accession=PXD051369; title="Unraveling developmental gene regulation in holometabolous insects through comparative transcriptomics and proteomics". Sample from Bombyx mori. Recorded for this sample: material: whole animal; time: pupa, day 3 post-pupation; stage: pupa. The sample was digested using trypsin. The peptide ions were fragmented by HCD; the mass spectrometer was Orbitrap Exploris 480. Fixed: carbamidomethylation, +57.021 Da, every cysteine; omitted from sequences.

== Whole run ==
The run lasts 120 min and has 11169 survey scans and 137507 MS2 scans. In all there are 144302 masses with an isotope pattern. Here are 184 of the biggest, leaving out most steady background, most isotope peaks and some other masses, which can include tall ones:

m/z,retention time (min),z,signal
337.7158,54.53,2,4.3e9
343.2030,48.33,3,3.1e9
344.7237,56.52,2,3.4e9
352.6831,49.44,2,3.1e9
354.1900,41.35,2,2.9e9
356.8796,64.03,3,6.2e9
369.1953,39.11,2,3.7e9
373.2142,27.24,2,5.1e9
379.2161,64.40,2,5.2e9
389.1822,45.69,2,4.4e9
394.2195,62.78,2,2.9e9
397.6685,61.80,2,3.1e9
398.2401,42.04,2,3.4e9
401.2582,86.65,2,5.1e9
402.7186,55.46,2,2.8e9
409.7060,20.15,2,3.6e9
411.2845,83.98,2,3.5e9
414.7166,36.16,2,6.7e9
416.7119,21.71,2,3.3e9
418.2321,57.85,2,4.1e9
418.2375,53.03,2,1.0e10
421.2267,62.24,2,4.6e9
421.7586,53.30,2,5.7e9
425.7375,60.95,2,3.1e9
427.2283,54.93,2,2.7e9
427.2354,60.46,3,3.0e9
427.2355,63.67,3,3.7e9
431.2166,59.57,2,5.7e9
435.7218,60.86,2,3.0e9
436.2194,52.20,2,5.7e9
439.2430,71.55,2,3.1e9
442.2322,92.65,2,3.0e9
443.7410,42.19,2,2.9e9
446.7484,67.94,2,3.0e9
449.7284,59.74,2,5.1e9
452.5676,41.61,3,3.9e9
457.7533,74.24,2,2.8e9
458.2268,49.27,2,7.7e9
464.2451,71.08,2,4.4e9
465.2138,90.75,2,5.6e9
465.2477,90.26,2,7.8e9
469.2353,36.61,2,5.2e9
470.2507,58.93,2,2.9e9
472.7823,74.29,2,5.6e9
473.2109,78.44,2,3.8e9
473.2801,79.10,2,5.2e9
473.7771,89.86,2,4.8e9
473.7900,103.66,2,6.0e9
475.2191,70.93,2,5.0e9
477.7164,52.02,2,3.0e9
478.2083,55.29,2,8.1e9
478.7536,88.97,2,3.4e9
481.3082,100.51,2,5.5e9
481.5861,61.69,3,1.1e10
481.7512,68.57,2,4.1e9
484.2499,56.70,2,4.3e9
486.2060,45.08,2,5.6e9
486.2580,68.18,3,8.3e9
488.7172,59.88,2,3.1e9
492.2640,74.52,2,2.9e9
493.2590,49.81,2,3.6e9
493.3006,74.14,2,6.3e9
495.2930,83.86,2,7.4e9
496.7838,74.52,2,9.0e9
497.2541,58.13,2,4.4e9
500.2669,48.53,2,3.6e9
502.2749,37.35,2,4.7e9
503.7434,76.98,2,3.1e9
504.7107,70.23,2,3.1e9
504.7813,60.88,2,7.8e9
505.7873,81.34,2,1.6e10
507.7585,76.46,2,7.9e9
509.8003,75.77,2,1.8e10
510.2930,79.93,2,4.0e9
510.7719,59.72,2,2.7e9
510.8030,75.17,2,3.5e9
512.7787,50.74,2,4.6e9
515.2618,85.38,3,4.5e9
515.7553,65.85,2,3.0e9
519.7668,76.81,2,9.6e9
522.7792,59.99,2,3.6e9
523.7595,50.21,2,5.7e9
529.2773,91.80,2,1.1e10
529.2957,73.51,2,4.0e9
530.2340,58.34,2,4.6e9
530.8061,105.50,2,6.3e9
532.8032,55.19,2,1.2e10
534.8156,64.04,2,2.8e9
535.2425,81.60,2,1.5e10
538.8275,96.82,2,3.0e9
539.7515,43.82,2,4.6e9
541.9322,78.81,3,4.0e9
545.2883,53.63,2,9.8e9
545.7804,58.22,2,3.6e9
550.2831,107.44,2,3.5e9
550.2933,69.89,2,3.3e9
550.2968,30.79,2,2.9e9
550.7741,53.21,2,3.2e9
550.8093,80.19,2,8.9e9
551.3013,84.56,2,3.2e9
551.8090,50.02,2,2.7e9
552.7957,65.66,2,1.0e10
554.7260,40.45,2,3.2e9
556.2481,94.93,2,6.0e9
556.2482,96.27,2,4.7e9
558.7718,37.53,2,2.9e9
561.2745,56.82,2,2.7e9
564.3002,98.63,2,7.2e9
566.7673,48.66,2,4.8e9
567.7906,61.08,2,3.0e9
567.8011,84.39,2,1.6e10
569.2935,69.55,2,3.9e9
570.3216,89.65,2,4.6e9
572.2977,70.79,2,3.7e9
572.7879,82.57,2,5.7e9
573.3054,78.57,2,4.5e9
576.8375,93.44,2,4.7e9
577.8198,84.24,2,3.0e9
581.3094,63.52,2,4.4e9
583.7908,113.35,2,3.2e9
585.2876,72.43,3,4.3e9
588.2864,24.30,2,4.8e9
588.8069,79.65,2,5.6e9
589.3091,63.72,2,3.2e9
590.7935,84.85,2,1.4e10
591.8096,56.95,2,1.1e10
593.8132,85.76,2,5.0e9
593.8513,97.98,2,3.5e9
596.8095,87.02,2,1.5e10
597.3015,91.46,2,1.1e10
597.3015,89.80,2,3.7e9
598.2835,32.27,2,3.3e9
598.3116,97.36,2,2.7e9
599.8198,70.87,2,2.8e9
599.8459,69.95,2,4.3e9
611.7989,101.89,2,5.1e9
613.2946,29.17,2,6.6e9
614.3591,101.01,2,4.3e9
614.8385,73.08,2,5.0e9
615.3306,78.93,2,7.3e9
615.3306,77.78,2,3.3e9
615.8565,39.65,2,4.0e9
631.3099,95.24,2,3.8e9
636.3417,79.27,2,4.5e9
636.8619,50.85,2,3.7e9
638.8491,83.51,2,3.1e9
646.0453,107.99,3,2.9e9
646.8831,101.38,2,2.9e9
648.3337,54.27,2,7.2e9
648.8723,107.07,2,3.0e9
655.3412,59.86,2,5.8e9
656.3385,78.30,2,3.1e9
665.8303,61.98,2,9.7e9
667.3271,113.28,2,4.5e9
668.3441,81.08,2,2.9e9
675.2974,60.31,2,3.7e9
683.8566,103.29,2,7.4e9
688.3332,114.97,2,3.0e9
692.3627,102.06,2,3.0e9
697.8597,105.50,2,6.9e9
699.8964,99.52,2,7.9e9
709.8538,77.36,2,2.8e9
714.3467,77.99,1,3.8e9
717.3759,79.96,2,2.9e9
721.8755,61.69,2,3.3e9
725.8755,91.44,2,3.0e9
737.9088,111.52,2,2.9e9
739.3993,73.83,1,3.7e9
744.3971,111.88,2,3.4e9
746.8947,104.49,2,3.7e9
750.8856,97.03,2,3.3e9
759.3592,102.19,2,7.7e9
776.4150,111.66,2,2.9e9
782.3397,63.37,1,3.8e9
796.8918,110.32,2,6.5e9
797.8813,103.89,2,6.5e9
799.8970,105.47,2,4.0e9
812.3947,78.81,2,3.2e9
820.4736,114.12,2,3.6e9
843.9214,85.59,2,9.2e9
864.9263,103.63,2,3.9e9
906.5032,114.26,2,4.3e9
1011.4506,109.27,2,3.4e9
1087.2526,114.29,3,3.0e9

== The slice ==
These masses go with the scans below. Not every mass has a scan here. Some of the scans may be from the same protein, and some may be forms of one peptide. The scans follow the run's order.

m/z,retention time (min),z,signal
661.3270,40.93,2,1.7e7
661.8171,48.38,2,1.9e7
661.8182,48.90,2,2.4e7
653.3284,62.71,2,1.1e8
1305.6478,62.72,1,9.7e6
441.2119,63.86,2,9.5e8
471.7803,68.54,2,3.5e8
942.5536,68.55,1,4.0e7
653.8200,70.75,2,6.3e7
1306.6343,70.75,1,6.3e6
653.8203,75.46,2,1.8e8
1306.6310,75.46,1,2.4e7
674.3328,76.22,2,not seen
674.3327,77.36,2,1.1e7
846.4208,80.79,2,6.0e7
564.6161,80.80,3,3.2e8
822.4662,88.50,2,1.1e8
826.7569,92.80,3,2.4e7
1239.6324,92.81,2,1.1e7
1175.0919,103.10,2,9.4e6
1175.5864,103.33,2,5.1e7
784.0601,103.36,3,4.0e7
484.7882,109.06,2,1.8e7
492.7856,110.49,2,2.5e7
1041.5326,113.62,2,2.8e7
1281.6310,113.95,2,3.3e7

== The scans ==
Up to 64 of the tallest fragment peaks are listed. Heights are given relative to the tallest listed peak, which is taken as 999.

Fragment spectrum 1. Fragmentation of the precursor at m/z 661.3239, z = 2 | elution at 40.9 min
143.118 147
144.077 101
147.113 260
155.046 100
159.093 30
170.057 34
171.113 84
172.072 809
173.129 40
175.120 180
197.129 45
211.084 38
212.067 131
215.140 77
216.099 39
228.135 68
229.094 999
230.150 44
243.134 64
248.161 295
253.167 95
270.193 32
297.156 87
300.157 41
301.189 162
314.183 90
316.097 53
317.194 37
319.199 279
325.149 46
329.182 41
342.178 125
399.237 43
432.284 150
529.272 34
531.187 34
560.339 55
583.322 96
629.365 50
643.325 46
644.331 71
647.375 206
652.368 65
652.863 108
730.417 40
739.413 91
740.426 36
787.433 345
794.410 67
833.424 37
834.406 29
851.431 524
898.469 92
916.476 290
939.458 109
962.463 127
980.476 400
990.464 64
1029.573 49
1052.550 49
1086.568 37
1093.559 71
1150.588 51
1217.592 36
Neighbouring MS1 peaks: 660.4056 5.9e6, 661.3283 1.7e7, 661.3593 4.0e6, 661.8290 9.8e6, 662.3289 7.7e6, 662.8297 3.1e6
Leading candidate: NGGLEGM[Oxidation]SQLATK
Match probability: 0.99
Next best: n/a
Identified fragments: 147.113 [y1]; 248.161 [y2]; 319.199 [y3]; 432.284 [y4]; 560.339 [y5]; 647.375 [y6]; 794.410 [y7]; 851.431 [y8]; 980.476 [y9]; 1093.559 [y10]; 1150.588 [y11]; 172.072 [b2]; 229.094 [b3]; 342.178 [b4]; 230.150 [y2-H2O]; 301.189 [y3-H2O]; 629.365 [y6-H2O]; 730.417 [y7-CH4SO]; 787.433 [y8-CH4SO]; 833.424 [y8-H2O]; 834.406 [y8-NH3]; 916.476 [y9-CH4SO]; 962.463 [y9-H2O]; 155.046 [b2-NH3]; 211.084 [b3-H2O]; 212.067 [b3-NH3]; 325.149 [b4-NH3]; 939.458 [b10-CH4SO]; 144.077 [a2]; 314.183 [a4]; 143.118 [internal GL-CO]; 171.113 [internal GL]; 215.140 [internal LE-CO]; 216.099 [internal SQ]; 228.135 [internal GGL]; 243.134 [internal LE]; 300.157 [internal GLE]; 329.182 [internal SQL]

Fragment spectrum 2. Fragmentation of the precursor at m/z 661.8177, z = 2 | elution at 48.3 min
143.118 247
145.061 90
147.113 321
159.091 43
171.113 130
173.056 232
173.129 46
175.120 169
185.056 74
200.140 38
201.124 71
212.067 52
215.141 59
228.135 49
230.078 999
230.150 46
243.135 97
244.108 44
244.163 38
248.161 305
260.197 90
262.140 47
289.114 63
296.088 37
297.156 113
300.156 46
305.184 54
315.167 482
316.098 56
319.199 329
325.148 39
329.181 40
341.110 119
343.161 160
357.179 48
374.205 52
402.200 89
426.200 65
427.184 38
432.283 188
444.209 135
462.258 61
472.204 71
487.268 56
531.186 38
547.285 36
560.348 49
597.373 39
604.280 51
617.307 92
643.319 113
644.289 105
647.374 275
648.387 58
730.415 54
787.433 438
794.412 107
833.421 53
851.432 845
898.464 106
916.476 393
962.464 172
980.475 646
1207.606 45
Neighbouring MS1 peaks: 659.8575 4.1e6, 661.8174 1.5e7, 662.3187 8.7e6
Against scan 1, this peptide measures about 0.99 Da heavier. The peaks in common include scan 1's y1, y2, y3, y4, y6, y7, y8 and y9. Shifted by that mass: that scan's b2 to 173.056, b3 to 230.078, b4 to 343.161.
Leading candidate: N[Deamidated]GGLEGM[Oxidation]SQLATK
Match probability: 0.99
Next best: n/a
Identified fragments: 147.113 [y1]; 248.161 [y2]; 319.199 [y3]; 432.283 [y4]; 647.374 [y6]; 794.412 [y7]; 851.432 [y8]; 980.475 [y9]; 547.285 [y10++]; 1207.606 [y12]; 173.056 [b2]; 230.078 [b3]; 343.161 [b4]; 472.204 [b5]; 230.150 [y2-H2O]; 730.415 [y7-CH4SO]; 787.433 [y8-CH4SO]; 833.421 [y8-H2O]; 916.476 [y9-CH4SO]; 962.464 [y9-H2O]; 212.067 [b3-H2O]; 325.148 [b4-H2O]; 145.061 [a2]; 315.167 [a4]; 444.209 [a5]; 143.118 [internal GL-CO]; 171.113 [internal GL]; 215.141 [internal LE-CO]; 228.135 [internal GGL]; 243.135 [internal LE]; 300.156 [internal GLE]; 329.181 [internal SQL]; 357.179 [internal GGLE]

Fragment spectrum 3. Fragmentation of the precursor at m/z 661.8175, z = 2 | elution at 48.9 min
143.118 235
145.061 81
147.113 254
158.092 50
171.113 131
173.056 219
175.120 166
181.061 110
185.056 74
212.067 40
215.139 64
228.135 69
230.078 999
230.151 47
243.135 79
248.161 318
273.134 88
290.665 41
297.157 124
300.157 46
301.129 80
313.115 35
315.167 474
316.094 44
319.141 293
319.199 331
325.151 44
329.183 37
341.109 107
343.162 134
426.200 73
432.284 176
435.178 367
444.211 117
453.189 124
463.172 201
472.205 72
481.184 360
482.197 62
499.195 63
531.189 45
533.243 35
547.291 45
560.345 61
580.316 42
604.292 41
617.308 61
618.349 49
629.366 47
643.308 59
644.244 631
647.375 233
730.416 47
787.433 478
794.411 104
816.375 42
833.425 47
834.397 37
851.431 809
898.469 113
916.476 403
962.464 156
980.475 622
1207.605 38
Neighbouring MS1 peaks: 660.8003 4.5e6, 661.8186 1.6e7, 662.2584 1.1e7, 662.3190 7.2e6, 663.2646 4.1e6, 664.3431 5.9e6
Same precursor as scan 2. Recurring here: scan 2's y2, y3, y4, y6, y7, y8, y9 and y12.
Leading candidate: N[Deamidated]GGLEGM[Oxidation]SQLATK
Match probability: 0.99
Next best: n/a
Identified fragments: 147.113 [y1]; 248.161 [y2]; 319.199 [y3]; 432.284 [y4]; 560.345 [y5]; 647.375 [y6]; 794.411 [y7]; 851.431 [y8]; 980.475 [y9]; 1207.605 [y12]; 173.056 [b2]; 230.078 [b3]; 343.162 [b4]; 472.205 [b5]; 230.151 [y2-H2O]; 629.366 [y6-H2O]; 730.416 [y7-CH4SO]; 787.433 [y8-CH4SO]; 833.425 [y8-H2O]; 916.476 [y9-CH4SO]; 962.464 [y9-H2O]; 212.067 [b3-H2O]; 325.151 [b4-H2O]; 145.061 [a2]; 315.167 [a4]; 444.211 [a5]; 143.118 [internal GL-CO]; 171.113 [internal GL]; 215.139 [internal LE-CO]; 228.135 [internal GGL]; 243.135 [internal LE]; 300.157 [internal GLE]; 329.183 [internal SQL]

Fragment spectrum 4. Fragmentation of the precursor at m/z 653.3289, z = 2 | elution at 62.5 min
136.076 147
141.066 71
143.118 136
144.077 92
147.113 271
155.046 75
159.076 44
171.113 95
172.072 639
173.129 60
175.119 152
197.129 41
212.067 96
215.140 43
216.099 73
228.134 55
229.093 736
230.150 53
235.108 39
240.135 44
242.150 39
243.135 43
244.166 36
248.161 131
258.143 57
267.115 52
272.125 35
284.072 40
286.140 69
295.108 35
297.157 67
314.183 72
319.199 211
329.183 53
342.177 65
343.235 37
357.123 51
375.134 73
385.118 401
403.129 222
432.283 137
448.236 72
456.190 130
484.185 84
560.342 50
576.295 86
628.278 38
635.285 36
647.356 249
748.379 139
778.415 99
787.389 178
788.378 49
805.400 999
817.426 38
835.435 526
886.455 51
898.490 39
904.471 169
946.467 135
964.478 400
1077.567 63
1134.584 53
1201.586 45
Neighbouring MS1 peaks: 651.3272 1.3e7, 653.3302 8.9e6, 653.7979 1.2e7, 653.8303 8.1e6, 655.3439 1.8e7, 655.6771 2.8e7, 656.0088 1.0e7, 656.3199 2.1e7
Compared with scan 1, this peptide measures about 15.99 Da lighter. Recurring here: that scan's b2, b3, b4, y1, y2, y3, y4 and y5. Moved by the same mass: that scan's y7 to 778.415, y8 to 835.435, y9 to 964.478, y10 to 1077.567, y11 to 1134.584.
Leading candidate: NGGLEGMSQLATK
Match probability: 0.99
Next best: n/a
Identified fragments: 147.113 [y1]; 248.161 [y2]; 319.199 [y3]; 432.283 [y4]; 560.342 [y5]; 778.415 [y7]; 835.435 [y8]; 964.478 [y9]; 1077.567 [y10]; 1134.584 [y11]; 172.072 [b2]; 229.093 [b3]; 342.177 [b4]; 230.150 [y2-H2O]; 817.426 [y8-H2O]; 946.467 [y9-H2O]; 155.046 [b2-NH3]; 212.067 [b3-NH3]; 144.077 [a2]; 314.183 [a4]; 143.118 [internal GL-CO]; 171.113 [internal GL]; 215.140 [internal LE-CO]; 216.099 [internal SQ]; 228.134 [internal GGL]; 242.150 [internal QL]; 243.135 [internal LE]; 329.183 [internal SQL]

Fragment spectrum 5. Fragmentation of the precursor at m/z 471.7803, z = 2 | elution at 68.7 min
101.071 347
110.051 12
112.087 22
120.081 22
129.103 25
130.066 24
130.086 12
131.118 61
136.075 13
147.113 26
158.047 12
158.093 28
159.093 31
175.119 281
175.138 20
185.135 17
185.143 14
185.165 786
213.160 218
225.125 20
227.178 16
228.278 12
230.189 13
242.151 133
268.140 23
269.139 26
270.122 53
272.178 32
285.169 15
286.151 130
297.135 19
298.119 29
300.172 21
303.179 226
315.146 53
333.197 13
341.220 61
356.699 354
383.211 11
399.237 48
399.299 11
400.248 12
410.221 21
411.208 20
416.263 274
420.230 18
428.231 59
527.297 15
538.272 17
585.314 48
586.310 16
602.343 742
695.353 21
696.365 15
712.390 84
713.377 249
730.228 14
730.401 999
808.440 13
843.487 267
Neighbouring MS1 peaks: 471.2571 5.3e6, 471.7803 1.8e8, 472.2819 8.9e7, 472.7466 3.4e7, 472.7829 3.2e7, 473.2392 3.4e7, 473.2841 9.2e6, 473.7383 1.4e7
Leading candidate: VLQWIQR
Match probability: 0.99
Next best: n/a
Identified fragments: 175.119 [y1]; 303.179 [y2]; 416.263 [y3]; 602.343 [y4]; 730.401 [y5]; 843.487 [y6]; 213.160 [b2]; 341.220 [b3]; 527.297 [b4]; 158.093 [y1-NH3]; 285.169 [y2-H2O]; 286.151 [y2-NH3]; 399.237 [y3-NH3]; 585.314 [y4-NH3]; 713.377 [y5-NH3]; 185.165 [a2]; 242.151 [internal LQ]; 272.178 [internal WI-CO]; 300.172 [internal WI]; 315.146 [internal QW]; 428.231 [internal LQW]; 101.071 [imm Q]; 112.087 [imm R-NH3]; 159.093 [imm W]

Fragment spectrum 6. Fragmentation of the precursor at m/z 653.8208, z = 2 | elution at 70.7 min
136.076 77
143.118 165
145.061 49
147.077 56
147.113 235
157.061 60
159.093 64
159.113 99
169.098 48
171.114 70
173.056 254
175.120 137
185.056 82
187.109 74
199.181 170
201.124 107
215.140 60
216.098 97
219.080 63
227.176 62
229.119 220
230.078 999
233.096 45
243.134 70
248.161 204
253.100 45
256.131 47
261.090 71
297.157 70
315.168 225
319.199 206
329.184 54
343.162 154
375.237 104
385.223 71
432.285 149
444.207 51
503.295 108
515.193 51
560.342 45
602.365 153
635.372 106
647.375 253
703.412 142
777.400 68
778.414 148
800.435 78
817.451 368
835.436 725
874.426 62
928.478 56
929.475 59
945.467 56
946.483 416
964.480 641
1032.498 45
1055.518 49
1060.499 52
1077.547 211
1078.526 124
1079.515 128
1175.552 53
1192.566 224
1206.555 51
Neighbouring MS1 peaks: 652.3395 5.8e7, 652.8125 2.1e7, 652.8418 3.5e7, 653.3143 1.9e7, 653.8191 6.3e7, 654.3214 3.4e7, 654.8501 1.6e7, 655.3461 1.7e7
Compared with scan 4, the neutral mass is about 0.98 Da heavier. Shared peaks include that scan's y1, y2, y3, y4, y5, y7, y8 and y9. Shifted by that mass: scan 4's b2 to 173.056, b3 to 230.078, b4 to 343.162.
Leading candidate: N[Deamidated]GGLEGMSQLATK
Match probability: 0.98
Next best: n/a
Identified fragments: 147.113 [y1]; 248.161 [y2]; 319.199 [y3]; 432.285 [y4]; 560.342 [y5]; 647.375 [y6]; 778.414 [y7]; 835.436 [y8]; 964.480 [y9]; 173.056 [b2]; 230.078 [b3]; 343.162 [b4]; 145.061 [a2]; 315.168 [a4]; 143.118 [internal GL-CO]; 171.114 [internal GL]; 215.140 [internal LE-CO]; 216.098 [internal SQ]; 219.080 [internal MS]; 243.134 [internal LE]; 329.184 [internal SQL]

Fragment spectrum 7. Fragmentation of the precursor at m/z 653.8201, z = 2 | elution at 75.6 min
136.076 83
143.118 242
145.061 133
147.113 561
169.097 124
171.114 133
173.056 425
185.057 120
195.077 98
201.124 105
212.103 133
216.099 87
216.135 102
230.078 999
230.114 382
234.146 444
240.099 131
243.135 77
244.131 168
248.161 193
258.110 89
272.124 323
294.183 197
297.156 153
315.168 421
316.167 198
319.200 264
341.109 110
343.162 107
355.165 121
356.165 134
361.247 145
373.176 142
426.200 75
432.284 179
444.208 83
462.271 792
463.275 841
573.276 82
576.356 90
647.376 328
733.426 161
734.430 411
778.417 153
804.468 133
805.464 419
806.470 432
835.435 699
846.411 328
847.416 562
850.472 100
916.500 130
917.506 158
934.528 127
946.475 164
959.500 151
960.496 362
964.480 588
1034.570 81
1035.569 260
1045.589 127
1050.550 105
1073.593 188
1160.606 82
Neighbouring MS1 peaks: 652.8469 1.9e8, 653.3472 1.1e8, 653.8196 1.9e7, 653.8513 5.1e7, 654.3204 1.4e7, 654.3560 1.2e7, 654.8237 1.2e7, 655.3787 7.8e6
The same precursor as scan 6, but 5 min later. The peaks in common include that scan's y1, y2, y3, y4, y6, y7, y8 and y9.
Leading candidate: N[Deamidated]GGLEGMSQLATK
Match probability: 0.95
Next best: n/a
Identified fragments: 147.113 [y1]; 248.161 [y2]; 319.200 [y3]; 432.284 [y4]; 647.376 [y6]; 778.417 [y7]; 835.435 [y8]; 964.480 [y9]; 173.056 [b2]; 230.078 [b3]; 343.162 [b4]; 946.475 [y9-H2O]; 145.061 [a2]; 315.168 [a4]

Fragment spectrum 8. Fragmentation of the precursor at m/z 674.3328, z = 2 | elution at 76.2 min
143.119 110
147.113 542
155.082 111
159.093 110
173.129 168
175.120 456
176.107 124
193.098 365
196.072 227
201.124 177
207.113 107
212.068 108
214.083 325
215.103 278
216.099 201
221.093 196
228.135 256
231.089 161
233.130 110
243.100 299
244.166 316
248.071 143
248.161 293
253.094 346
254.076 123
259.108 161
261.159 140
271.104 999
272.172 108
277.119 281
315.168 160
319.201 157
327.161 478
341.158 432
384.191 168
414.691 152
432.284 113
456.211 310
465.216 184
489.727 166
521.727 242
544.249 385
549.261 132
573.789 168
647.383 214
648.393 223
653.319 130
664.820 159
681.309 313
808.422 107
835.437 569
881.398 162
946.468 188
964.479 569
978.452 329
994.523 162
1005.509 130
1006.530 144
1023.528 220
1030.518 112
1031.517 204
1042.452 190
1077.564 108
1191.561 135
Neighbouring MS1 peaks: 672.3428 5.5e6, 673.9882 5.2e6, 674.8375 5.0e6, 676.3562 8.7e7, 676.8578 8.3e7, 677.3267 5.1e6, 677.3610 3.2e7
Compared with scan 4, the neutral mass is about 42.01 Da heavier. Recurring here: scan 4's y1, y2, y3, y4, y8, y9 and y10. Moved by the same mass: scan 4's b2 to 214.083, b3 to 271.104, b4 to 384.191.
Leading candidate: [Acetyl]-NGGLEGMSQLATK
Match probability: 0.80
Next best: n/a
Identified fragments: 147.113 [y1]; 248.161 [y2]; 319.201 [y3]; 432.284 [y4]; 647.383 [y6]; 835.437 [y8]; 964.479 [y9]; 1077.564 [y10]; 214.083 [b2]; 271.104 [b3]; 384.191 [b4]; 946.468 [y9-H2O]; 196.072 [b2-H2O]; 253.094 [b3-H2O]; 254.076 [b3-NH3]; 228.135 [internal GGL]

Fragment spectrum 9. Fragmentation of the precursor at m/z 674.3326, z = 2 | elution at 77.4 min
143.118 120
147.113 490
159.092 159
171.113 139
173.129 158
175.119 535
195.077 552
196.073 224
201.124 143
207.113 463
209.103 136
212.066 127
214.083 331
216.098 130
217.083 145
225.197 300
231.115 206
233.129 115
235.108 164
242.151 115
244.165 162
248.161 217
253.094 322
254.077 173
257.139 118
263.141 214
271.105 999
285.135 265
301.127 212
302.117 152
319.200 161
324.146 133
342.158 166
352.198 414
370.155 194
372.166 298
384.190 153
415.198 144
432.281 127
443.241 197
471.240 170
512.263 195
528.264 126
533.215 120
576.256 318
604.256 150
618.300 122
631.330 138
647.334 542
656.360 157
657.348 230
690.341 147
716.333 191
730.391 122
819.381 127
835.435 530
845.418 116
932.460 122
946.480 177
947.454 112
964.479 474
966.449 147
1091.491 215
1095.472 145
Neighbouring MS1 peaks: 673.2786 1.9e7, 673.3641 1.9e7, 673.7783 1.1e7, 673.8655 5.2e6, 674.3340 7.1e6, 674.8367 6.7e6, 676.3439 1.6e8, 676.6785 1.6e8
Compared with scan 4, the neutral mass is about 42.01 Da heavier. Recurring here: that scan's y1, y2, y3, y4, y8 and y9. Moved by the same mass: scan 4's b2 to 214.083, b3 to 271.105, b4 to 384.190.
Leading candidate: [Acetyl]-NGGLEGMSQLATK
Match probability: 0.80
Next best: n/a
Identified fragments: 147.113 [y1]; 248.161 [y2]; 319.200 [y3]; 432.281 [y4]; 835.435 [y8]; 964.479 [y9]; 214.083 [b2]; 271.105 [b3]; 384.190 [b4]; 947.454 [y9-NH3]; 196.073 [b2-H2O]; 253.094 [b3-H2O]; 254.077 [b3-NH3]

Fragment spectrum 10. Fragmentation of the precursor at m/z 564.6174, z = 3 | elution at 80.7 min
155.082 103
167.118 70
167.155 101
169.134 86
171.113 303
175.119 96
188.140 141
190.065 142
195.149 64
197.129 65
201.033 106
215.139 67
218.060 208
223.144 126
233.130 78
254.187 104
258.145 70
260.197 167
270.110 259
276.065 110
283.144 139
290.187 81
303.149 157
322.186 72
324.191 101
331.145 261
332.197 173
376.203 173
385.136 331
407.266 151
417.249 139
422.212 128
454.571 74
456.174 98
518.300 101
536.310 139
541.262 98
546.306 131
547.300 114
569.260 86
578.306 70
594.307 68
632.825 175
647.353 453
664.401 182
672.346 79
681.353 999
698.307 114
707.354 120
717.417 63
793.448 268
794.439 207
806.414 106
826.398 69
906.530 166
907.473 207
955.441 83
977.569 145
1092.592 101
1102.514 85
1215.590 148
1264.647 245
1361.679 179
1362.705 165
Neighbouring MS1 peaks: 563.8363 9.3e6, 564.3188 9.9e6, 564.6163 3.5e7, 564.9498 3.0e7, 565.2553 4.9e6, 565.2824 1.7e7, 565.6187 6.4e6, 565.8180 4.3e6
Leading candidate: IGCPGDDALEKEFLK
Match probability: 0.99
Next best: n/a
Identified fragments: 260.197 [y2]; 407.266 [y3]; 536.310 [y4]; 664.401 [y5]; 793.448 [y6]; 906.530 [y7]; 977.569 [y8]; 1092.592 [y9]; 1264.647 [y11]; 632.825 [y11++]; 681.353 [y12++]; 454.571 [y12+++]; 171.113 [b2]; 331.145 [b3]; 518.300 [y4-H2O]; 324.191 [y5-NH3++]; 672.346 [y12-H2O++]; 303.149 [a3]; 155.082 [internal PG]; 190.065 [internal GC-CO]; 218.060 [internal GC]; 258.145 [internal EK]; 270.110 [internal PGD]; 385.136 [internal PGDD]; 456.174 [internal PGDDA]; 569.260 [internal PGDDAL]

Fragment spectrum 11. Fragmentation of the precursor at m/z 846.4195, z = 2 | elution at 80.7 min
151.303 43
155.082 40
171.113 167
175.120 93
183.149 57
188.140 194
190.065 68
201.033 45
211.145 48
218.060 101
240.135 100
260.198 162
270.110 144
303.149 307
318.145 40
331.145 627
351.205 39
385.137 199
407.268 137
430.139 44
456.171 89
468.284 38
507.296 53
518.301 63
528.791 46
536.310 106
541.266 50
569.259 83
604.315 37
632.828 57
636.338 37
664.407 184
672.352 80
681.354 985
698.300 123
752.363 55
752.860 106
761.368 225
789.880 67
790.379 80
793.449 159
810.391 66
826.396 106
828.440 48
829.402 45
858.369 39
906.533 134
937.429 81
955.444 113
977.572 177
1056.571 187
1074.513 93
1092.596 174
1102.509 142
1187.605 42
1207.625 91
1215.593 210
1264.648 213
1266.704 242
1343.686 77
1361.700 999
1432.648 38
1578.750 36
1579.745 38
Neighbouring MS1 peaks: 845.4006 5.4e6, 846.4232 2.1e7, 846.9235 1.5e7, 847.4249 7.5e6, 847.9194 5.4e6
Same neutral mass as scan 10, in a different charge state and at about the same time. Shared peaks include scan 10's y5, y6, y7, y8, y9, y11, y11++ and y12++.
Leading candidate: IGCPGDDALEKEFLK
Match probability: 0.99
Next best: n/a
Identified fragments: 260.198 [y2]; 407.268 [y3]; 536.310 [y4]; 664.407 [y5]; 793.449 [y6]; 906.533 [y7]; 977.572 [y8]; 1092.596 [y9]; 1207.625 [y10]; 604.315 [y10++]; 1264.648 [y11]; 632.828 [y11++]; 1361.700 [y12]; 681.354 [y12++]; 761.368 [y13++]; 1578.750 [y14]; 789.880 [y14++]; 171.113 [b2]; 331.145 [b3]; 1432.648 [b13]; 518.301 [y4-H2O]; 1343.686 [y12-H2O]; 672.352 [y12-H2O++]; 752.363 [y13-H2O++]; 752.860 [y13-NH3++]; 303.149 [a3]; 155.082 [internal PG]; 190.065 [internal GC-CO]; 218.060 [internal GC]; 270.110 [internal PGD]; 385.137 [internal PGDD]; 430.139 [internal CPGD]; 456.171 [internal PGDDA]; 569.259 [internal PGDDAL]; 790.379 [y14++ iso1]; 1579.745 [y14 iso1]

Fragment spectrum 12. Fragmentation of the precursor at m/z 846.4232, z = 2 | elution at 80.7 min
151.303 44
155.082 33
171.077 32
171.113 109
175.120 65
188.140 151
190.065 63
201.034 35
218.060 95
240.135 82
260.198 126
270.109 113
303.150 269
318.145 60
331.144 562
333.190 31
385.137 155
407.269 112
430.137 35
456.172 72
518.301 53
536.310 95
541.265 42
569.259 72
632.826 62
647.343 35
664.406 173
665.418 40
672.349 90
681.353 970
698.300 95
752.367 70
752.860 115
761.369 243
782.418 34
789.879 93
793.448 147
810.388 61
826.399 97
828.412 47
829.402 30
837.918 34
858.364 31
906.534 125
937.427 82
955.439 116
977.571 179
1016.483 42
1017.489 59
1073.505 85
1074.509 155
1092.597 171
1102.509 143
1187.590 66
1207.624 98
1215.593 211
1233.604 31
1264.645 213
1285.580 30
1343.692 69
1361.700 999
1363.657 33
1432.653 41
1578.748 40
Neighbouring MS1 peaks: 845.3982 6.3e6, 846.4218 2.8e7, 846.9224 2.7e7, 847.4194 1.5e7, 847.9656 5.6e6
Same neutral mass as scan 10, at another charge and at about the same time. Shared peaks include that scan's y5, y6, y7, y8, y9, y11, y11++ and y12++.
Leading candidate: IGCPGDDALEKEFLK
Match probability: 0.99
Next best: n/a
Identified fragments: 260.198 [y2]; 407.269 [y3]; 536.310 [y4]; 664.406 [y5]; 793.448 [y6]; 906.534 [y7]; 977.571 [y8]; 1092.597 [y9]; 1207.624 [y10]; 1264.645 [y11]; 632.826 [y11++]; 1361.700 [y12]; 681.353 [y12++]; 761.369 [y13++]; 1578.748 [y14]; 789.879 [y14++]; 171.113 [b2]; 331.144 [b3]; 1285.580 [b12]; 1432.653 [b13]; 518.301 [y4-H2O]; 1343.692 [y12-H2O]; 672.349 [y12-H2O++]; 752.367 [y13-H2O++]; 752.860 [y13-NH3++]; 303.150 [a3]; 155.082 [internal PG]; 190.065 [internal GC-CO]; 218.060 [internal GC]; 270.109 [internal PGD]; 385.137 [internal PGDD]; 456.172 [internal PGDDA]; 569.259 [internal PGDDAL]

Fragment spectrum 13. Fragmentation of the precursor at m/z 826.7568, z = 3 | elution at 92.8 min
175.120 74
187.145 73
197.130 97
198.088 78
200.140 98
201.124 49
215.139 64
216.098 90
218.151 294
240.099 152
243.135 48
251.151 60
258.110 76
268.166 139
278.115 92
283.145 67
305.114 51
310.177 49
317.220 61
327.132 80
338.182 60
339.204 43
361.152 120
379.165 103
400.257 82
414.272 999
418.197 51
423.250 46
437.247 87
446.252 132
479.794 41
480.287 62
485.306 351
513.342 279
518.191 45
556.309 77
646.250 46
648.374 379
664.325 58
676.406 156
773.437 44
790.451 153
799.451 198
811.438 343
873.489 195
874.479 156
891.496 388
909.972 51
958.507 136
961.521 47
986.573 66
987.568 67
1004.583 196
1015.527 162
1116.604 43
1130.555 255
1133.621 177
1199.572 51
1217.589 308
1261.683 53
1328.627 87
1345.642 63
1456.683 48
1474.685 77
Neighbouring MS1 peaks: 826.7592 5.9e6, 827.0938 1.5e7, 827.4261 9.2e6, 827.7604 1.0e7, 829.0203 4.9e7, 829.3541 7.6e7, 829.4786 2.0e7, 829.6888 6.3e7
Leading candidate: KASLIYNTIEQSN[Deamidated]GFYYAPVAK
Match probability: 0.99
Next best: n/a
Identified fragments: 218.151 [y2]; 317.220 [y3]; 414.272 [y4]; 485.306 [y5]; 648.374 [y6]; 811.438 [y7]; 958.507 [y8]; 1015.527 [y9]; 1130.555 [y10]; 1217.589 [y11]; 1345.642 [y12]; 1474.685 [y13]; 200.140 [b2]; 400.257 [b4]; 513.342 [b5]; 676.406 [b6]; 790.451 [b7]; 891.496 [b8]; 446.252 [b8++]; 1004.583 [b9]; 1133.621 [b10]; 1261.683 [b11]; 201.124 [y2-NH3]; 1199.572 [y11-H2O]; 1328.627 [y12-NH3]; 664.325 [y12-H2O++]; 1456.683 [y13-H2O]; 873.489 [b8-H2O]; 437.247 [b8-H2O++]; 986.573 [b9-H2O]; 1116.604 [b10-NH3]; 187.145 [internal TI-CO]; 197.130 [internal PV]; 198.088 [internal NT-H2O]; 215.139 [internal TI]; 216.098 [internal NT]; 240.099 [internal EQ-H2O]; 243.135 [internal IE]; 258.110 [internal EQ]; 268.166 [internal APV]; 278.115 [internal YN]; 327.132 [internal YY]; 339.204 [internal APVA]; 361.152 [internal YNT-H2O]; 379.165 [internal YNT]; 987.568 [b9-H2O iso1]

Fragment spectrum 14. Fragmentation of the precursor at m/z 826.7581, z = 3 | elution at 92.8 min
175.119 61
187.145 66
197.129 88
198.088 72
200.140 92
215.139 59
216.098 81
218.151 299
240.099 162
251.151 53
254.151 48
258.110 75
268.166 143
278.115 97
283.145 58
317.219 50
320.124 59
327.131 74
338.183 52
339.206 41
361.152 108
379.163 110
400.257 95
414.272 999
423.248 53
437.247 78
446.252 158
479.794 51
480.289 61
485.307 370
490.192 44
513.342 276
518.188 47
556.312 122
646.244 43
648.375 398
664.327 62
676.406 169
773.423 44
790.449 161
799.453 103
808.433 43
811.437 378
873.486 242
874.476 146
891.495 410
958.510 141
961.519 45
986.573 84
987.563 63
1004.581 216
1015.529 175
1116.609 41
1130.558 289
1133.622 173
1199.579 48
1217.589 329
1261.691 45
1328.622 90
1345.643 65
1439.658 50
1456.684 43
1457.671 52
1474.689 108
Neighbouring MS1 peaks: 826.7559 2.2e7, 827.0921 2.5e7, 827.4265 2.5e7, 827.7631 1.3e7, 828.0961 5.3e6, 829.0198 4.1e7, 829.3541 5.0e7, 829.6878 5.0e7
The same precursor as scan 13 and at about the same time. Recurring here: that scan's y6, y7, y8, y9, y10, y11, y12 and y13.
Leading candidate: KASLIYNTIEQSN[Deamidated]GFYYAPVAK
Match probability: 0.99
Next best: n/a
Identified fragments: 218.151 [y2]; 317.219 [y3]; 414.272 [y4]; 485.307 [y5]; 648.375 [y6]; 811.437 [y7]; 958.510 [y8]; 1015.529 [y9]; 1130.558 [y10]; 1217.589 [y11]; 1345.643 [y12]; 1474.689 [y13]; 200.140 [b2]; 400.257 [b4]; 513.342 [b5]; 676.406 [b6]; 790.449 [b7]; 891.495 [b8]; 446.252 [b8++]; 1004.581 [b9]; 1133.622 [b10]; 1261.691 [b11]; 1199.579 [y11-H2O]; 1328.622 [y12-NH3]; 664.327 [y12-H2O++]; 1456.684 [y13-H2O]; 1457.671 [y13-NH3]; 773.423 [b7-NH3]; 873.486 [b8-H2O]; 874.476 [b8-NH3]; 437.247 [b8-H2O++]; 986.573 [b9-H2O]; 987.563 [b9-NH3]; 187.145 [internal TI-CO]; 197.129 [internal PV]; 198.088 [internal NT-H2O]; 215.139 [internal TI]; 216.098 [internal NT]; 240.099 [internal EQ-H2O]; 258.110 [internal EQ]; 268.166 [internal APV]; 278.115 [internal YN]; 320.124 [internal N[Deamidated]GF]; 339.206 [internal APVA]; 361.152 [internal YNT-H2O]; 379.163 [internal YNT]

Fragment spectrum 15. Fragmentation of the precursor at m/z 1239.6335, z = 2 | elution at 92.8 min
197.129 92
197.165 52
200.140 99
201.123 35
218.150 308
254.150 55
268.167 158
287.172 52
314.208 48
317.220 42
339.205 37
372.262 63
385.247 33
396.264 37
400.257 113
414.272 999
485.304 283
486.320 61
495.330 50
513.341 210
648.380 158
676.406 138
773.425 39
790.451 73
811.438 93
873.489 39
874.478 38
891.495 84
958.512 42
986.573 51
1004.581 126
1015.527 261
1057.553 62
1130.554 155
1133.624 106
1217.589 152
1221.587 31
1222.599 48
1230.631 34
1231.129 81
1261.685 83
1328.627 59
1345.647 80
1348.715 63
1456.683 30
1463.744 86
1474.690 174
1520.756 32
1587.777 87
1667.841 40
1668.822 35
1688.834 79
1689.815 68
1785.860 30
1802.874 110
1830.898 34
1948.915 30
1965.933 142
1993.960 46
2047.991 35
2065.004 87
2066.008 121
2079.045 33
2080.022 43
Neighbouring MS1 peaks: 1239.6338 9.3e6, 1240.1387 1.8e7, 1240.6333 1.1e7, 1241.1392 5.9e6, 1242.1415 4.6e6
The same neutral mass as scan 14, at another charge and at about the same time. The peaks in common include scan 14's y6, y7, y8, y9, y10, y11, y12 and y13.
Leading candidate: KASLIYNTIEQSN[Deamidated]GFYYAPVAK
Match probability: 0.99
Next best: n/a
Identified fragments: 218.150 [y2]; 317.220 [y3]; 414.272 [y4]; 648.380 [y6]; 811.438 [y7]; 958.512 [y8]; 1015.527 [y9]; 1130.554 [y10]; 1217.589 [y11]; 1345.647 [y12]; 1474.690 [y13]; 1587.777 [y14]; 1688.834 [y15]; 1802.874 [y16]; 1965.933 [y17]; 200.140 [b2]; 287.172 [b3]; 400.257 [b4]; 513.341 [b5]; 676.406 [b6]; 790.451 [b7]; 891.495 [b8]; 1004.581 [b9]; 1133.624 [b10]; 1261.685 [b11]; 1348.715 [b12]; 1463.744 [b13]; 1520.756 [b14]; 1667.841 [b15]; 1830.898 [b16]; 1993.960 [b17]; 2065.004 [b18]; 201.123 [y2-NH3]; 396.264 [y4-H2O]; 1328.627 [y12-NH3]; 1456.683 [y13-H2O]; 1948.915 [y17-NH3]; 495.330 [b5-H2O]; 773.425 [b7-NH3]; 873.489 [b8-H2O]; 874.478 [b8-NH3]; 986.573 [b9-H2O]; 372.262 [a4]; 1230.631 [p-H2O++]; 1231.129 [p-NH3++]; 197.129 [internal PV]; 268.167 [internal APV]; 314.208 [internal SLI]; 339.205 [internal APVA]; 385.247 [internal ASLI]; 2066.008 [b18 iso1]

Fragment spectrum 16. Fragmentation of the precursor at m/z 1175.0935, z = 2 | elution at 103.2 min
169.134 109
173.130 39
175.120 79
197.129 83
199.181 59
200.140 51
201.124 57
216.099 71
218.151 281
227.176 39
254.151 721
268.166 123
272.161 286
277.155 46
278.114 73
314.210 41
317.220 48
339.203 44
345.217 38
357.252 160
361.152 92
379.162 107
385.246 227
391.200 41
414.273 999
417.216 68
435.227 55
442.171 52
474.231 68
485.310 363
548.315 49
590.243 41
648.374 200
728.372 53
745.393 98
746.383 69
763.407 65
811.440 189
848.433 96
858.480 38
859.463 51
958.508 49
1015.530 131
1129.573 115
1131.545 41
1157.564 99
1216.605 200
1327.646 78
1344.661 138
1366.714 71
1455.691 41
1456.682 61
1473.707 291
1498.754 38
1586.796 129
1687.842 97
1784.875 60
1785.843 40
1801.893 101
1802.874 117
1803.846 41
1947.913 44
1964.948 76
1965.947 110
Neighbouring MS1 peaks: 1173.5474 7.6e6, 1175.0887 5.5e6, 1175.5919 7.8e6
Compared with scan 13, the neutral mass is about 129.08 Da lighter. Shared peaks include scan 13's y2, y3, y4, y5, y6, y7, y8 and y9.
Leading candidate: ASLIYNTIEQSNGFYYAPVAK
Match probability: 0.99
Next best: n/a
Identified fragments: 218.151 [y2]; 317.220 [y3]; 414.273 [y4]; 485.310 [y5]; 648.374 [y6]; 811.440 [y7]; 958.508 [y8]; 1015.530 [y9]; 1129.573 [y10]; 1216.605 [y11]; 1344.661 [y12]; 1473.707 [y13]; 1586.796 [y14]; 1687.842 [y15]; 1801.893 [y16]; 1964.948 [y17]; 272.161 [b3]; 385.246 [b4]; 548.315 [b5]; 763.407 [b7]; 200.140 [y2-H2O]; 201.124 [y2-NH3]; 1327.646 [y12-NH3]; 1455.691 [y13-H2O]; 1456.682 [y13-NH3]; 1947.913 [y17-NH3]; 254.151 [b3-H2O]; 745.393 [b7-H2O]; 858.480 [b8-H2O]; 859.463 [b8-NH3]; 357.252 [a4]; 169.134 [internal PV-CO]; 197.129 [internal PV]; 199.181 [internal LI-CO]; 216.099 [internal NT]; 227.176 [internal LI]; 268.166 [internal APV]; 277.155 [internal IY]; 278.114 [internal YN]; 314.210 [internal SLI]; 339.203 [internal APVA]; 361.152 [internal YNT-H2O]; 379.162 [internal YNT]; 391.200 [internal IYN]; 1965.947 [y17 iso1]

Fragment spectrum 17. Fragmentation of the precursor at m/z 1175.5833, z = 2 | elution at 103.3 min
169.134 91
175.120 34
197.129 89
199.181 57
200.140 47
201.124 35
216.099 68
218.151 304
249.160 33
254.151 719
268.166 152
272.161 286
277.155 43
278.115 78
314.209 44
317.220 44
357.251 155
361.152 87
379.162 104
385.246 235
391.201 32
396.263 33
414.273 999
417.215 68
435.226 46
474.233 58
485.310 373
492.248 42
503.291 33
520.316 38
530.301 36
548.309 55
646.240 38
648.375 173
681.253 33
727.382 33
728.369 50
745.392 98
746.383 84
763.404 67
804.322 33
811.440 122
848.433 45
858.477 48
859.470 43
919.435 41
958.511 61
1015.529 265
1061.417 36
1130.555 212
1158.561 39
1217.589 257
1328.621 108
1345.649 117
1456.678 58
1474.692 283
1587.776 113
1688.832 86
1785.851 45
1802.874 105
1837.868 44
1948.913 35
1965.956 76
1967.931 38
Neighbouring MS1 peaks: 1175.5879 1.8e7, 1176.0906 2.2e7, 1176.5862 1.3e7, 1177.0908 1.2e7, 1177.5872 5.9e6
Against scan 16, the neutral mass is about 0.98 Da heavier. The peaks in common include scan 16's y2, y3, y4, y5, y6, y7, y8 and y9. Moved by the same mass: that scan's y10 to 1130.555, y11 to 1217.589, y12 to 1345.649, y13 to 1474.692, y14 to 1587.776.
Leading candidate: ASLIYNTIEQSN[Deamidated]GFYYAPVAK
Match probability: 0.99
Next best: n/a
Identified fragments: 218.151 [y2]; 317.220 [y3]; 414.273 [y4]; 485.310 [y5]; 648.375 [y6]; 811.440 [y7]; 958.511 [y8]; 1015.529 [y9]; 1130.555 [y10]; 1217.589 [y11]; 1345.649 [y12]; 1474.692 [y13]; 1587.776 [y14]; 1688.832 [y15]; 1802.874 [y16]; 272.161 [b3]; 385.246 [b4]; 548.309 [b5]; 763.404 [b7]; 200.140 [y2-H2O]; 201.124 [y2-NH3]; 396.263 [y4-H2O]; 1328.621 [y12-NH3]; 1456.678 [y13-H2O]; 1785.851 [y16-NH3]; 1948.913 [y17-NH3]; 254.151 [b3-H2O]; 530.301 [b5-H2O]; 745.392 [b7-H2O]; 858.477 [b8-H2O]; 357.251 [a4]; 520.316 [a5]; 169.134 [internal PV-CO]; 197.129 [internal PV]; 216.099 [internal NT]; 249.160 [internal IY-CO]; 268.166 [internal APV]; 277.155 [internal IY]; 278.115 [internal YN]; 314.209 [internal SLI]; 361.152 [internal YNT-H2O]; 379.162 [internal YNT]; 391.201 [internal IYN]; 492.248 [internal IYNT]

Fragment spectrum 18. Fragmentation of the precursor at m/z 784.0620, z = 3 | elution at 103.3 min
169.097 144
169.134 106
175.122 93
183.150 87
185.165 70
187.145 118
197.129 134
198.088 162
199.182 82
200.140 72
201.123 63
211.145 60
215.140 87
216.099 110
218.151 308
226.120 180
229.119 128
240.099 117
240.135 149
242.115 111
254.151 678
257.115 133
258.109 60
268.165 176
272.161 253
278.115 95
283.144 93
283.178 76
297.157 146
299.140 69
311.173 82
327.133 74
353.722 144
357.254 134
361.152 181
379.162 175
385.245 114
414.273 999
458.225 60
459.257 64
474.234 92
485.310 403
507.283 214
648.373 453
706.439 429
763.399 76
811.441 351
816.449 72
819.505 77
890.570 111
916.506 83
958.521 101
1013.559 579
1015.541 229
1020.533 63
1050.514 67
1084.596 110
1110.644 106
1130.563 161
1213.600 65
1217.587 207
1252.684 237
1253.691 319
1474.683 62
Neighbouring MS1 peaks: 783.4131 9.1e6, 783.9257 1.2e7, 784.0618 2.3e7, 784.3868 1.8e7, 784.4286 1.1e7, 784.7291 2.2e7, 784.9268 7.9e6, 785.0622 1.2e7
The same neutral mass as scan 17, in a different charge state and at about the same time. Shared peaks include scan 17's y2, y4, y5, y6, y7, y10, y11 and y13.
Leading candidate: ASLIYNTIEQSN[Deamidated]GFYYAPVAK
Match probability: 0.99
Next best: n/a
Identified fragments: 218.151 [y2]; 414.273 [y4]; 485.310 [y5]; 648.373 [y6]; 811.441 [y7]; 1130.563 [y10]; 1217.587 [y11]; 1474.683 [y13]; 272.161 [b3]; 385.245 [b4]; 763.399 [b7]; 200.140 [y2-H2O]; 201.123 [y2-NH3]; 254.151 [b3-H2O]; 357.254 [a4]; 169.097 [internal AP]; 169.134 [internal PV-CO]; 187.145 [internal TI-CO]; 197.129 [internal PV]; 198.088 [internal NT-H2O]; 215.140 [internal TI]; 216.099 [internal NT]; 240.099 [internal EQ-H2O]; 258.109 [internal EQ]; 268.165 [internal APV]; 278.115 [internal YN]; 299.140 [internal YY-CO]; 327.133 [internal YY]; 361.152 [internal YNT-H2O]; 379.162 [internal YNT]; 458.225 [internal NTIE]

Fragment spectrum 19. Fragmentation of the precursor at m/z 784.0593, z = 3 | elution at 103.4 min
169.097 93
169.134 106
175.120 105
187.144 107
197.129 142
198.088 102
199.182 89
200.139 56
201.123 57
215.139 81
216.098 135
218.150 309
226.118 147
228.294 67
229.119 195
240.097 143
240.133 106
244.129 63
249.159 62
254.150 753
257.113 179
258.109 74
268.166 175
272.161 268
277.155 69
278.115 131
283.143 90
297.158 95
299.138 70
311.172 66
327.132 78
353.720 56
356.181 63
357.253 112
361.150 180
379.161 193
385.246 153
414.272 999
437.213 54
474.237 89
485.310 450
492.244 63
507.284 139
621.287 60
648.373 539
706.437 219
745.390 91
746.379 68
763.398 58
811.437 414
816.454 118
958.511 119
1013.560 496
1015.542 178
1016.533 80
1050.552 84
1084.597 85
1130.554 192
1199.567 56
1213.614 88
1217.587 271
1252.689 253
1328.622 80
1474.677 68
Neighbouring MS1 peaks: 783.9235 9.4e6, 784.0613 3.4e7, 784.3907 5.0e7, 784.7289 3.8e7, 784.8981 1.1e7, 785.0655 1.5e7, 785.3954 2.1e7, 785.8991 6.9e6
Same neutral mass as scan 17, in a different charge state and at about the same time. Recurring here: that scan's y4, y5, y6, y7, y8, y10, y11 and y13.
Leading candidate: ASLIYNTIEQSN[Deamidated]GFYYAPVAK
Match probability: 0.99
Next best: n/a
Identified fragments: 218.150 [y2]; 414.272 [y4]; 485.310 [y5]; 648.373 [y6]; 811.437 [y7]; 958.511 [y8]; 1130.554 [y10]; 1217.587 [y11]; 1474.677 [y13]; 272.161 [b3]; 385.246 [b4]; 763.398 [b7]; 200.139 [y2-H2O]; 201.123 [y2-NH3]; 1199.567 [y11-H2O]; 1328.622 [y12-NH3]; 254.150 [b3-H2O]; 745.390 [b7-H2O]; 746.379 [b7-NH3]; 357.253 [a4]; 169.097 [internal AP]; 169.134 [internal PV-CO]; 187.144 [internal TI-CO]; 197.129 [internal PV]; 198.088 [internal NT-H2O]; 215.139 [internal TI]; 216.098 [internal NT]; 240.097 [internal EQ-H2O]; 249.159 [internal IY-CO]; 258.109 [internal EQ]; 268.166 [internal APV]; 277.155 [internal IY]; 278.115 [internal YN]; 299.138 [internal YY-CO]; 327.132 [internal YY]; 361.150 [internal YNT-H2O]; 379.161 [internal YNT]; 492.244 [internal IYNT]

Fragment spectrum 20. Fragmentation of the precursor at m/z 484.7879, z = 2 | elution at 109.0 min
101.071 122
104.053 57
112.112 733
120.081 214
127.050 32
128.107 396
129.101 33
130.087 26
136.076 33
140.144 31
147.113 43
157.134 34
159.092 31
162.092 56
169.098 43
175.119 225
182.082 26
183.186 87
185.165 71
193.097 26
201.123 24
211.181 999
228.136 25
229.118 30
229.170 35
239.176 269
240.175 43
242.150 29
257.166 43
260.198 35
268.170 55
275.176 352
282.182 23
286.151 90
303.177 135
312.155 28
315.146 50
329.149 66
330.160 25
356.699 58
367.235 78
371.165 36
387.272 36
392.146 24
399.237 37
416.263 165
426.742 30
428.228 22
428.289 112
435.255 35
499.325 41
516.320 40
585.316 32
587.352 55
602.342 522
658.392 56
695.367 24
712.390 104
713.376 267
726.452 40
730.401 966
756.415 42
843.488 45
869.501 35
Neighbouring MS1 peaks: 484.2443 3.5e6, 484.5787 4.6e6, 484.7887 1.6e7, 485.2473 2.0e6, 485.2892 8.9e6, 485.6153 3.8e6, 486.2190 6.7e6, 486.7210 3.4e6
Compared with scan 5, this peptide measures about 26.02 Da heavier. Recurring here: that scan's y1, y2, y3, y4, y5 and y6. Moved by the same mass: scan 5's b2 to 239.176, b3 to 367.235.
Leading candidate: [Delta:H(2)C(2)]-VLQWIQR
Match probability: 0.80
Next best: n/a
Identified fragments: 175.119 [y1]; 303.177 [y2]; 416.263 [y3]; 602.342 [y4]; 730.401 [y5]; 843.488 [y6]; 239.176 [b2]; 367.235 [b3]; 286.151 [y2-NH3]; 399.237 [y3-NH3]; 585.316 [y4-NH3]; 713.376 [y5-NH3]; 211.181 [a2]; 242.150 [internal LQ]; 315.146 [internal QW]; 428.228 [internal LQW]; 101.071 [imm Q]; 159.092 [imm W]

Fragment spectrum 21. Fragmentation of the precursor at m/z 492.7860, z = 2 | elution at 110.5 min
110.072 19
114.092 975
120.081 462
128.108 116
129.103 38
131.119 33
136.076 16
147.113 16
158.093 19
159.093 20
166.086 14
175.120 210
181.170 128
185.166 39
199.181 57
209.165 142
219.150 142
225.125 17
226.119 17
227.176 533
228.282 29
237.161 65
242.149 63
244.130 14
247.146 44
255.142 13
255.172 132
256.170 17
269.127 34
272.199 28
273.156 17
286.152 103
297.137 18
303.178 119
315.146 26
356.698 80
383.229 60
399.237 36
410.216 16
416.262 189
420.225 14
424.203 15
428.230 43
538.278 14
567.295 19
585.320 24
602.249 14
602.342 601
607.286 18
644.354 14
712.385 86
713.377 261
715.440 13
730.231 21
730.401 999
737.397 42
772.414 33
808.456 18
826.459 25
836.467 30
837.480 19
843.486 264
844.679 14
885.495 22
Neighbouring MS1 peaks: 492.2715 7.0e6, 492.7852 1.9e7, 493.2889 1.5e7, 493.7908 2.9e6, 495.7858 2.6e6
Compared with scan 5, this peptide measures about 42.01 Da heavier. Recurring here: scan 5's y1, y2, y3, y4, y5 and y6. Moved by the same mass: that scan's b2 to 255.172, b3 to 383.229.
Leading candidate: [Acetyl]-VLQWIQR
Match probability: 0.85
Next best: n/a
Identified fragments: 175.120 [y1]; 303.178 [y2]; 416.262 [y3]; 602.342 [y4]; 730.401 [y5]; 843.486 [y6]; 255.172 [b2]; 383.229 [b3]; 158.093 [y1-NH3]; 286.152 [y2-NH3]; 399.237 [y3-NH3]; 585.320 [y4-NH3]; 713.377 [y5-NH3]; 826.459 [y6-NH3]; 237.161 [b2-H2O]; 114.092 [a1]; 227.176 [a2]; 242.149 [internal LQ]; 315.146 [internal QW]; 428.230 [internal LQW]; 159.093 [imm W]

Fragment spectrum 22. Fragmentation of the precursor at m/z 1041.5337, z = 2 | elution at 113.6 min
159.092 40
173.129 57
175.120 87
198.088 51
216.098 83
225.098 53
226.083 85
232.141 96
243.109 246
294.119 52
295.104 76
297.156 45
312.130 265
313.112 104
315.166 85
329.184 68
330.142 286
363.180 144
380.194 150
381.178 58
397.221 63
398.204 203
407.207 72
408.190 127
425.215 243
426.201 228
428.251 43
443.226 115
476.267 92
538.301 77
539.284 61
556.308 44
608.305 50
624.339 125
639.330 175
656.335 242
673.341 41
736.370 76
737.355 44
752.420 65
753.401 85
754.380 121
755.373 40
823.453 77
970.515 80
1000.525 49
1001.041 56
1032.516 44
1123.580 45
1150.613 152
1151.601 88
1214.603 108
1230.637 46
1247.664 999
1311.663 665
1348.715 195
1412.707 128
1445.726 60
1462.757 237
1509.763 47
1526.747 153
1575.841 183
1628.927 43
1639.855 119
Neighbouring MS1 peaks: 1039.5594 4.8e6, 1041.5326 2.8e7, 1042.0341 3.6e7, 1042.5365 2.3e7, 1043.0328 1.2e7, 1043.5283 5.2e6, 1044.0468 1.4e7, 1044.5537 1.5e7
Leading candidate: QNSILNTPPM[Oxidation]FAIYIMGR
Match probability: 0.99
Next best: n/a
Identified fragments: 175.120 [y1]; 232.141 [y2]; 363.180 [y3]; 476.267 [y4]; 639.330 [y5]; 752.420 [y6]; 823.453 [y7]; 970.515 [y8]; 1214.603 [y10]; 1311.663 [y11]; 656.335 [y11++]; 1412.707 [y12]; 1526.747 [y13]; 243.109 [b2]; 330.142 [b3]; 443.226 [b4]; 556.308 [b5]; 1150.613 [y10-CH4SO]; 1247.664 [y11-CH4SO]; 624.339 [y11-CH4SO++]; 1348.715 [y12-CH4SO]; 1462.757 [y13-CH4SO]; 755.373 [y13-NH3++]; 1575.841 [y14-CH4SO]; 225.098 [b2-H2O]; 226.083 [b2-NH3]; 312.130 [b3-H2O]; 313.112 [b3-NH3]; 425.215 [b4-H2O]; 426.201 [b4-NH3]; 538.301 [b5-H2O]; 539.284 [b5-NH3]; 754.380 [b7-NH3]; 1032.516 [p-H2O++]; 198.088 [internal NT-H2O]; 216.098 [internal NT]; 297.156 [internal NSI-H2O]; 315.166 [internal NSI]; 329.184 [internal LNT]; 428.251 [internal NSIL]; 673.341 [internal PPM[Oxidation]FAI]

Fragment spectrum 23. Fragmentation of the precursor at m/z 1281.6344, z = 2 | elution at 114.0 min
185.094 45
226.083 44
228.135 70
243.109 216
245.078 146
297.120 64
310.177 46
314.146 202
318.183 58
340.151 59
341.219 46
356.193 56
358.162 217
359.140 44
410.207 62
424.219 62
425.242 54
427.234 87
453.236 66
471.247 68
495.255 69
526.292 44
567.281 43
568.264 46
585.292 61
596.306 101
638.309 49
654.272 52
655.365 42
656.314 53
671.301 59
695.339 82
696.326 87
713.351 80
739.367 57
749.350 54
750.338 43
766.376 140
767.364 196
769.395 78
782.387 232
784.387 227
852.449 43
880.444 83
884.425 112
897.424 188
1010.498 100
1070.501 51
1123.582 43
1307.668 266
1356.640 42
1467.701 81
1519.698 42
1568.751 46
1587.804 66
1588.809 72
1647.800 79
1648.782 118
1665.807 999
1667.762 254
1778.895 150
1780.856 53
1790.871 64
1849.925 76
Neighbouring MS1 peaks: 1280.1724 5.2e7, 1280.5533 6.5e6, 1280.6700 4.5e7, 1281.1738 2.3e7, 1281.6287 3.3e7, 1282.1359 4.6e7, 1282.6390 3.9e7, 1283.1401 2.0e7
Leading candidate: EDLLNQALPTCPSLLDWTANYK
Match probability: 0.99
Next best: n/a
Identified fragments: 310.177 [y2]; 424.219 [y3]; 495.255 [y4]; 596.306 [y5]; 782.387 [y6]; 1010.498 [y8]; 1123.582 [y9]; 1307.668 [y11]; 1467.701 [y12]; 1568.751 [y13]; 1665.807 [y14]; 1778.895 [y15]; 1849.925 [y16]; 245.078 [b2]; 358.162 [b3]; 471.247 [b4]; 585.292 [b5]; 713.351 [b6]; 784.387 [b7]; 1647.800 [y14-H2O]; 1648.782 [y14-NH3]; 340.151 [b3-H2O]; 453.236 [b4-H2O]; 567.281 [b5-H2O]; 568.264 [b5-NH3]; 695.339 [b6-H2O]; 696.326 [b6-NH3]; 766.376 [b7-H2O]; 767.364 [b7-NH3]; 880.444 [b8-NH3]; 185.094 [internal PS]; 228.135 [internal LN]; 243.109 [internal NQ]; 314.146 [internal NQA]; 341.219 [internal LLN]; 356.193 [internal LNQ]; 359.140 [internal PTC]; 427.234 [internal LNQA]; 526.292 [internal PSLLD]; 656.314 [internal PTCPSL]

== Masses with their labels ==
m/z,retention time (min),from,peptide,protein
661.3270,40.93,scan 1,NGGLEGM[Oxidation]SQLATK,Phosphoserine aminotransferase (Q2F5M8)
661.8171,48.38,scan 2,N[Deamidated]GGLEGM[Oxidation]SQLATK,Phosphoserine aminotransferase (Q2F5M8)
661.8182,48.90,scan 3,N[Deamidated]GGLEGM[Oxidation]SQLATK,Phosphoserine aminotransferase (Q2F5M8)
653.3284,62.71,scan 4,NGGLEGMSQLATK,Phosphoserine aminotransferase (Q2F5M8)
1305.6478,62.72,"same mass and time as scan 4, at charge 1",NGGLEGMSQLATK,Phosphoserine aminotransferase (Q2F5M8)
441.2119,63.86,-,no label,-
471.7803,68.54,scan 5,VLQWIQR,Phosphoserine aminotransferase (Q2F5M8)
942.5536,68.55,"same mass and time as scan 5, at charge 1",VLQWIQR,Phosphoserine aminotransferase (Q2F5M8)
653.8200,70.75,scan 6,N[Deamidated]GGLEGMSQLATK,Phosphoserine aminotransferase (Q2F5M8)
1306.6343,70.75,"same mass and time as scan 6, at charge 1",N[Deamidated]GGLEGMSQLATK,Phosphoserine aminotransferase (Q2F5M8)
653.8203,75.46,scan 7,N[Deamidated]GGLEGMSQLATK,Phosphoserine aminotransferase (Q2F5M8)
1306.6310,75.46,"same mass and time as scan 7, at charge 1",N[Deamidated]GGLEGMSQLATK,Phosphoserine aminotransferase (Q2F5M8)
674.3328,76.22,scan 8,[Acetyl]-NGGLEGMSQLATK (uncertain),"Phosphoserine aminotransferase (Q2F5M8), if the peptide is right"
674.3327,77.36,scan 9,[Acetyl]-NGGLEGMSQLATK (uncertain),"Phosphoserine aminotransferase (Q2F5M8), if the peptide is right"
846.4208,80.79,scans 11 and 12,IGCPGDDALEKEFLK,Phosphoserine aminotransferase (Q2F5M8)
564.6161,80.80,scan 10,IGCPGDDALEKEFLK,Phosphoserine aminotransferase (Q2F5M8)
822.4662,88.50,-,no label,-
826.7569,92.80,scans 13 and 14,KASLIYNTIEQSN[Deamidated]GFYYAPVAK,Phosphoserine aminotransferase (Q2F5M8)
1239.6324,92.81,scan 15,KASLIYNTIEQSN[Deamidated]GFYYAPVAK,Phosphoserine aminotransferase (Q2F5M8)
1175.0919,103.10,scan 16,ASLIYNTIEQSNGFYYAPVAK,Phosphoserine aminotransferase (Q2F5M8)
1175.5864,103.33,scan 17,ASLIYNTIEQSN[Deamidated]GFYYAPVAK,Phosphoserine aminotransferase (Q2F5M8)
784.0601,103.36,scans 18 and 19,ASLIYNTIEQSN[Deamidated]GFYYAPVAK,Phosphoserine aminotransferase (Q2F5M8)
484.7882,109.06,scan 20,[Delta:H(2)C(2)]-VLQWIQR (uncertain),"Phosphoserine aminotransferase (Q2F5M8), if the peptide is right"
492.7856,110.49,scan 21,[Acetyl]-VLQWIQR,Phosphoserine aminotransferase (Q2F5M8)
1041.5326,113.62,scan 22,QNSILNTPPM[Oxidation]FAIYIMGR,Phosphoserine aminotransferase (Q2F5M8)
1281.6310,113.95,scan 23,EDLLNQALPTCPSLLDWTANYK,Phosphoserine aminotransferase (Q2F5M8)

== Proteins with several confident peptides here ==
- Scans 1, 2, 3, 4, 5, 6, 7, 10, 11, 12, 13, 14, 15, 16, 17, 18, 19, 21, 22 and 23: 7 peptides of Phosphoserine aminotransferase (692964, Q2F5M8). These scans cover residues 209-290 and 302-316 of its 364 residues. Scans 8, 9 and 20 may belong here too.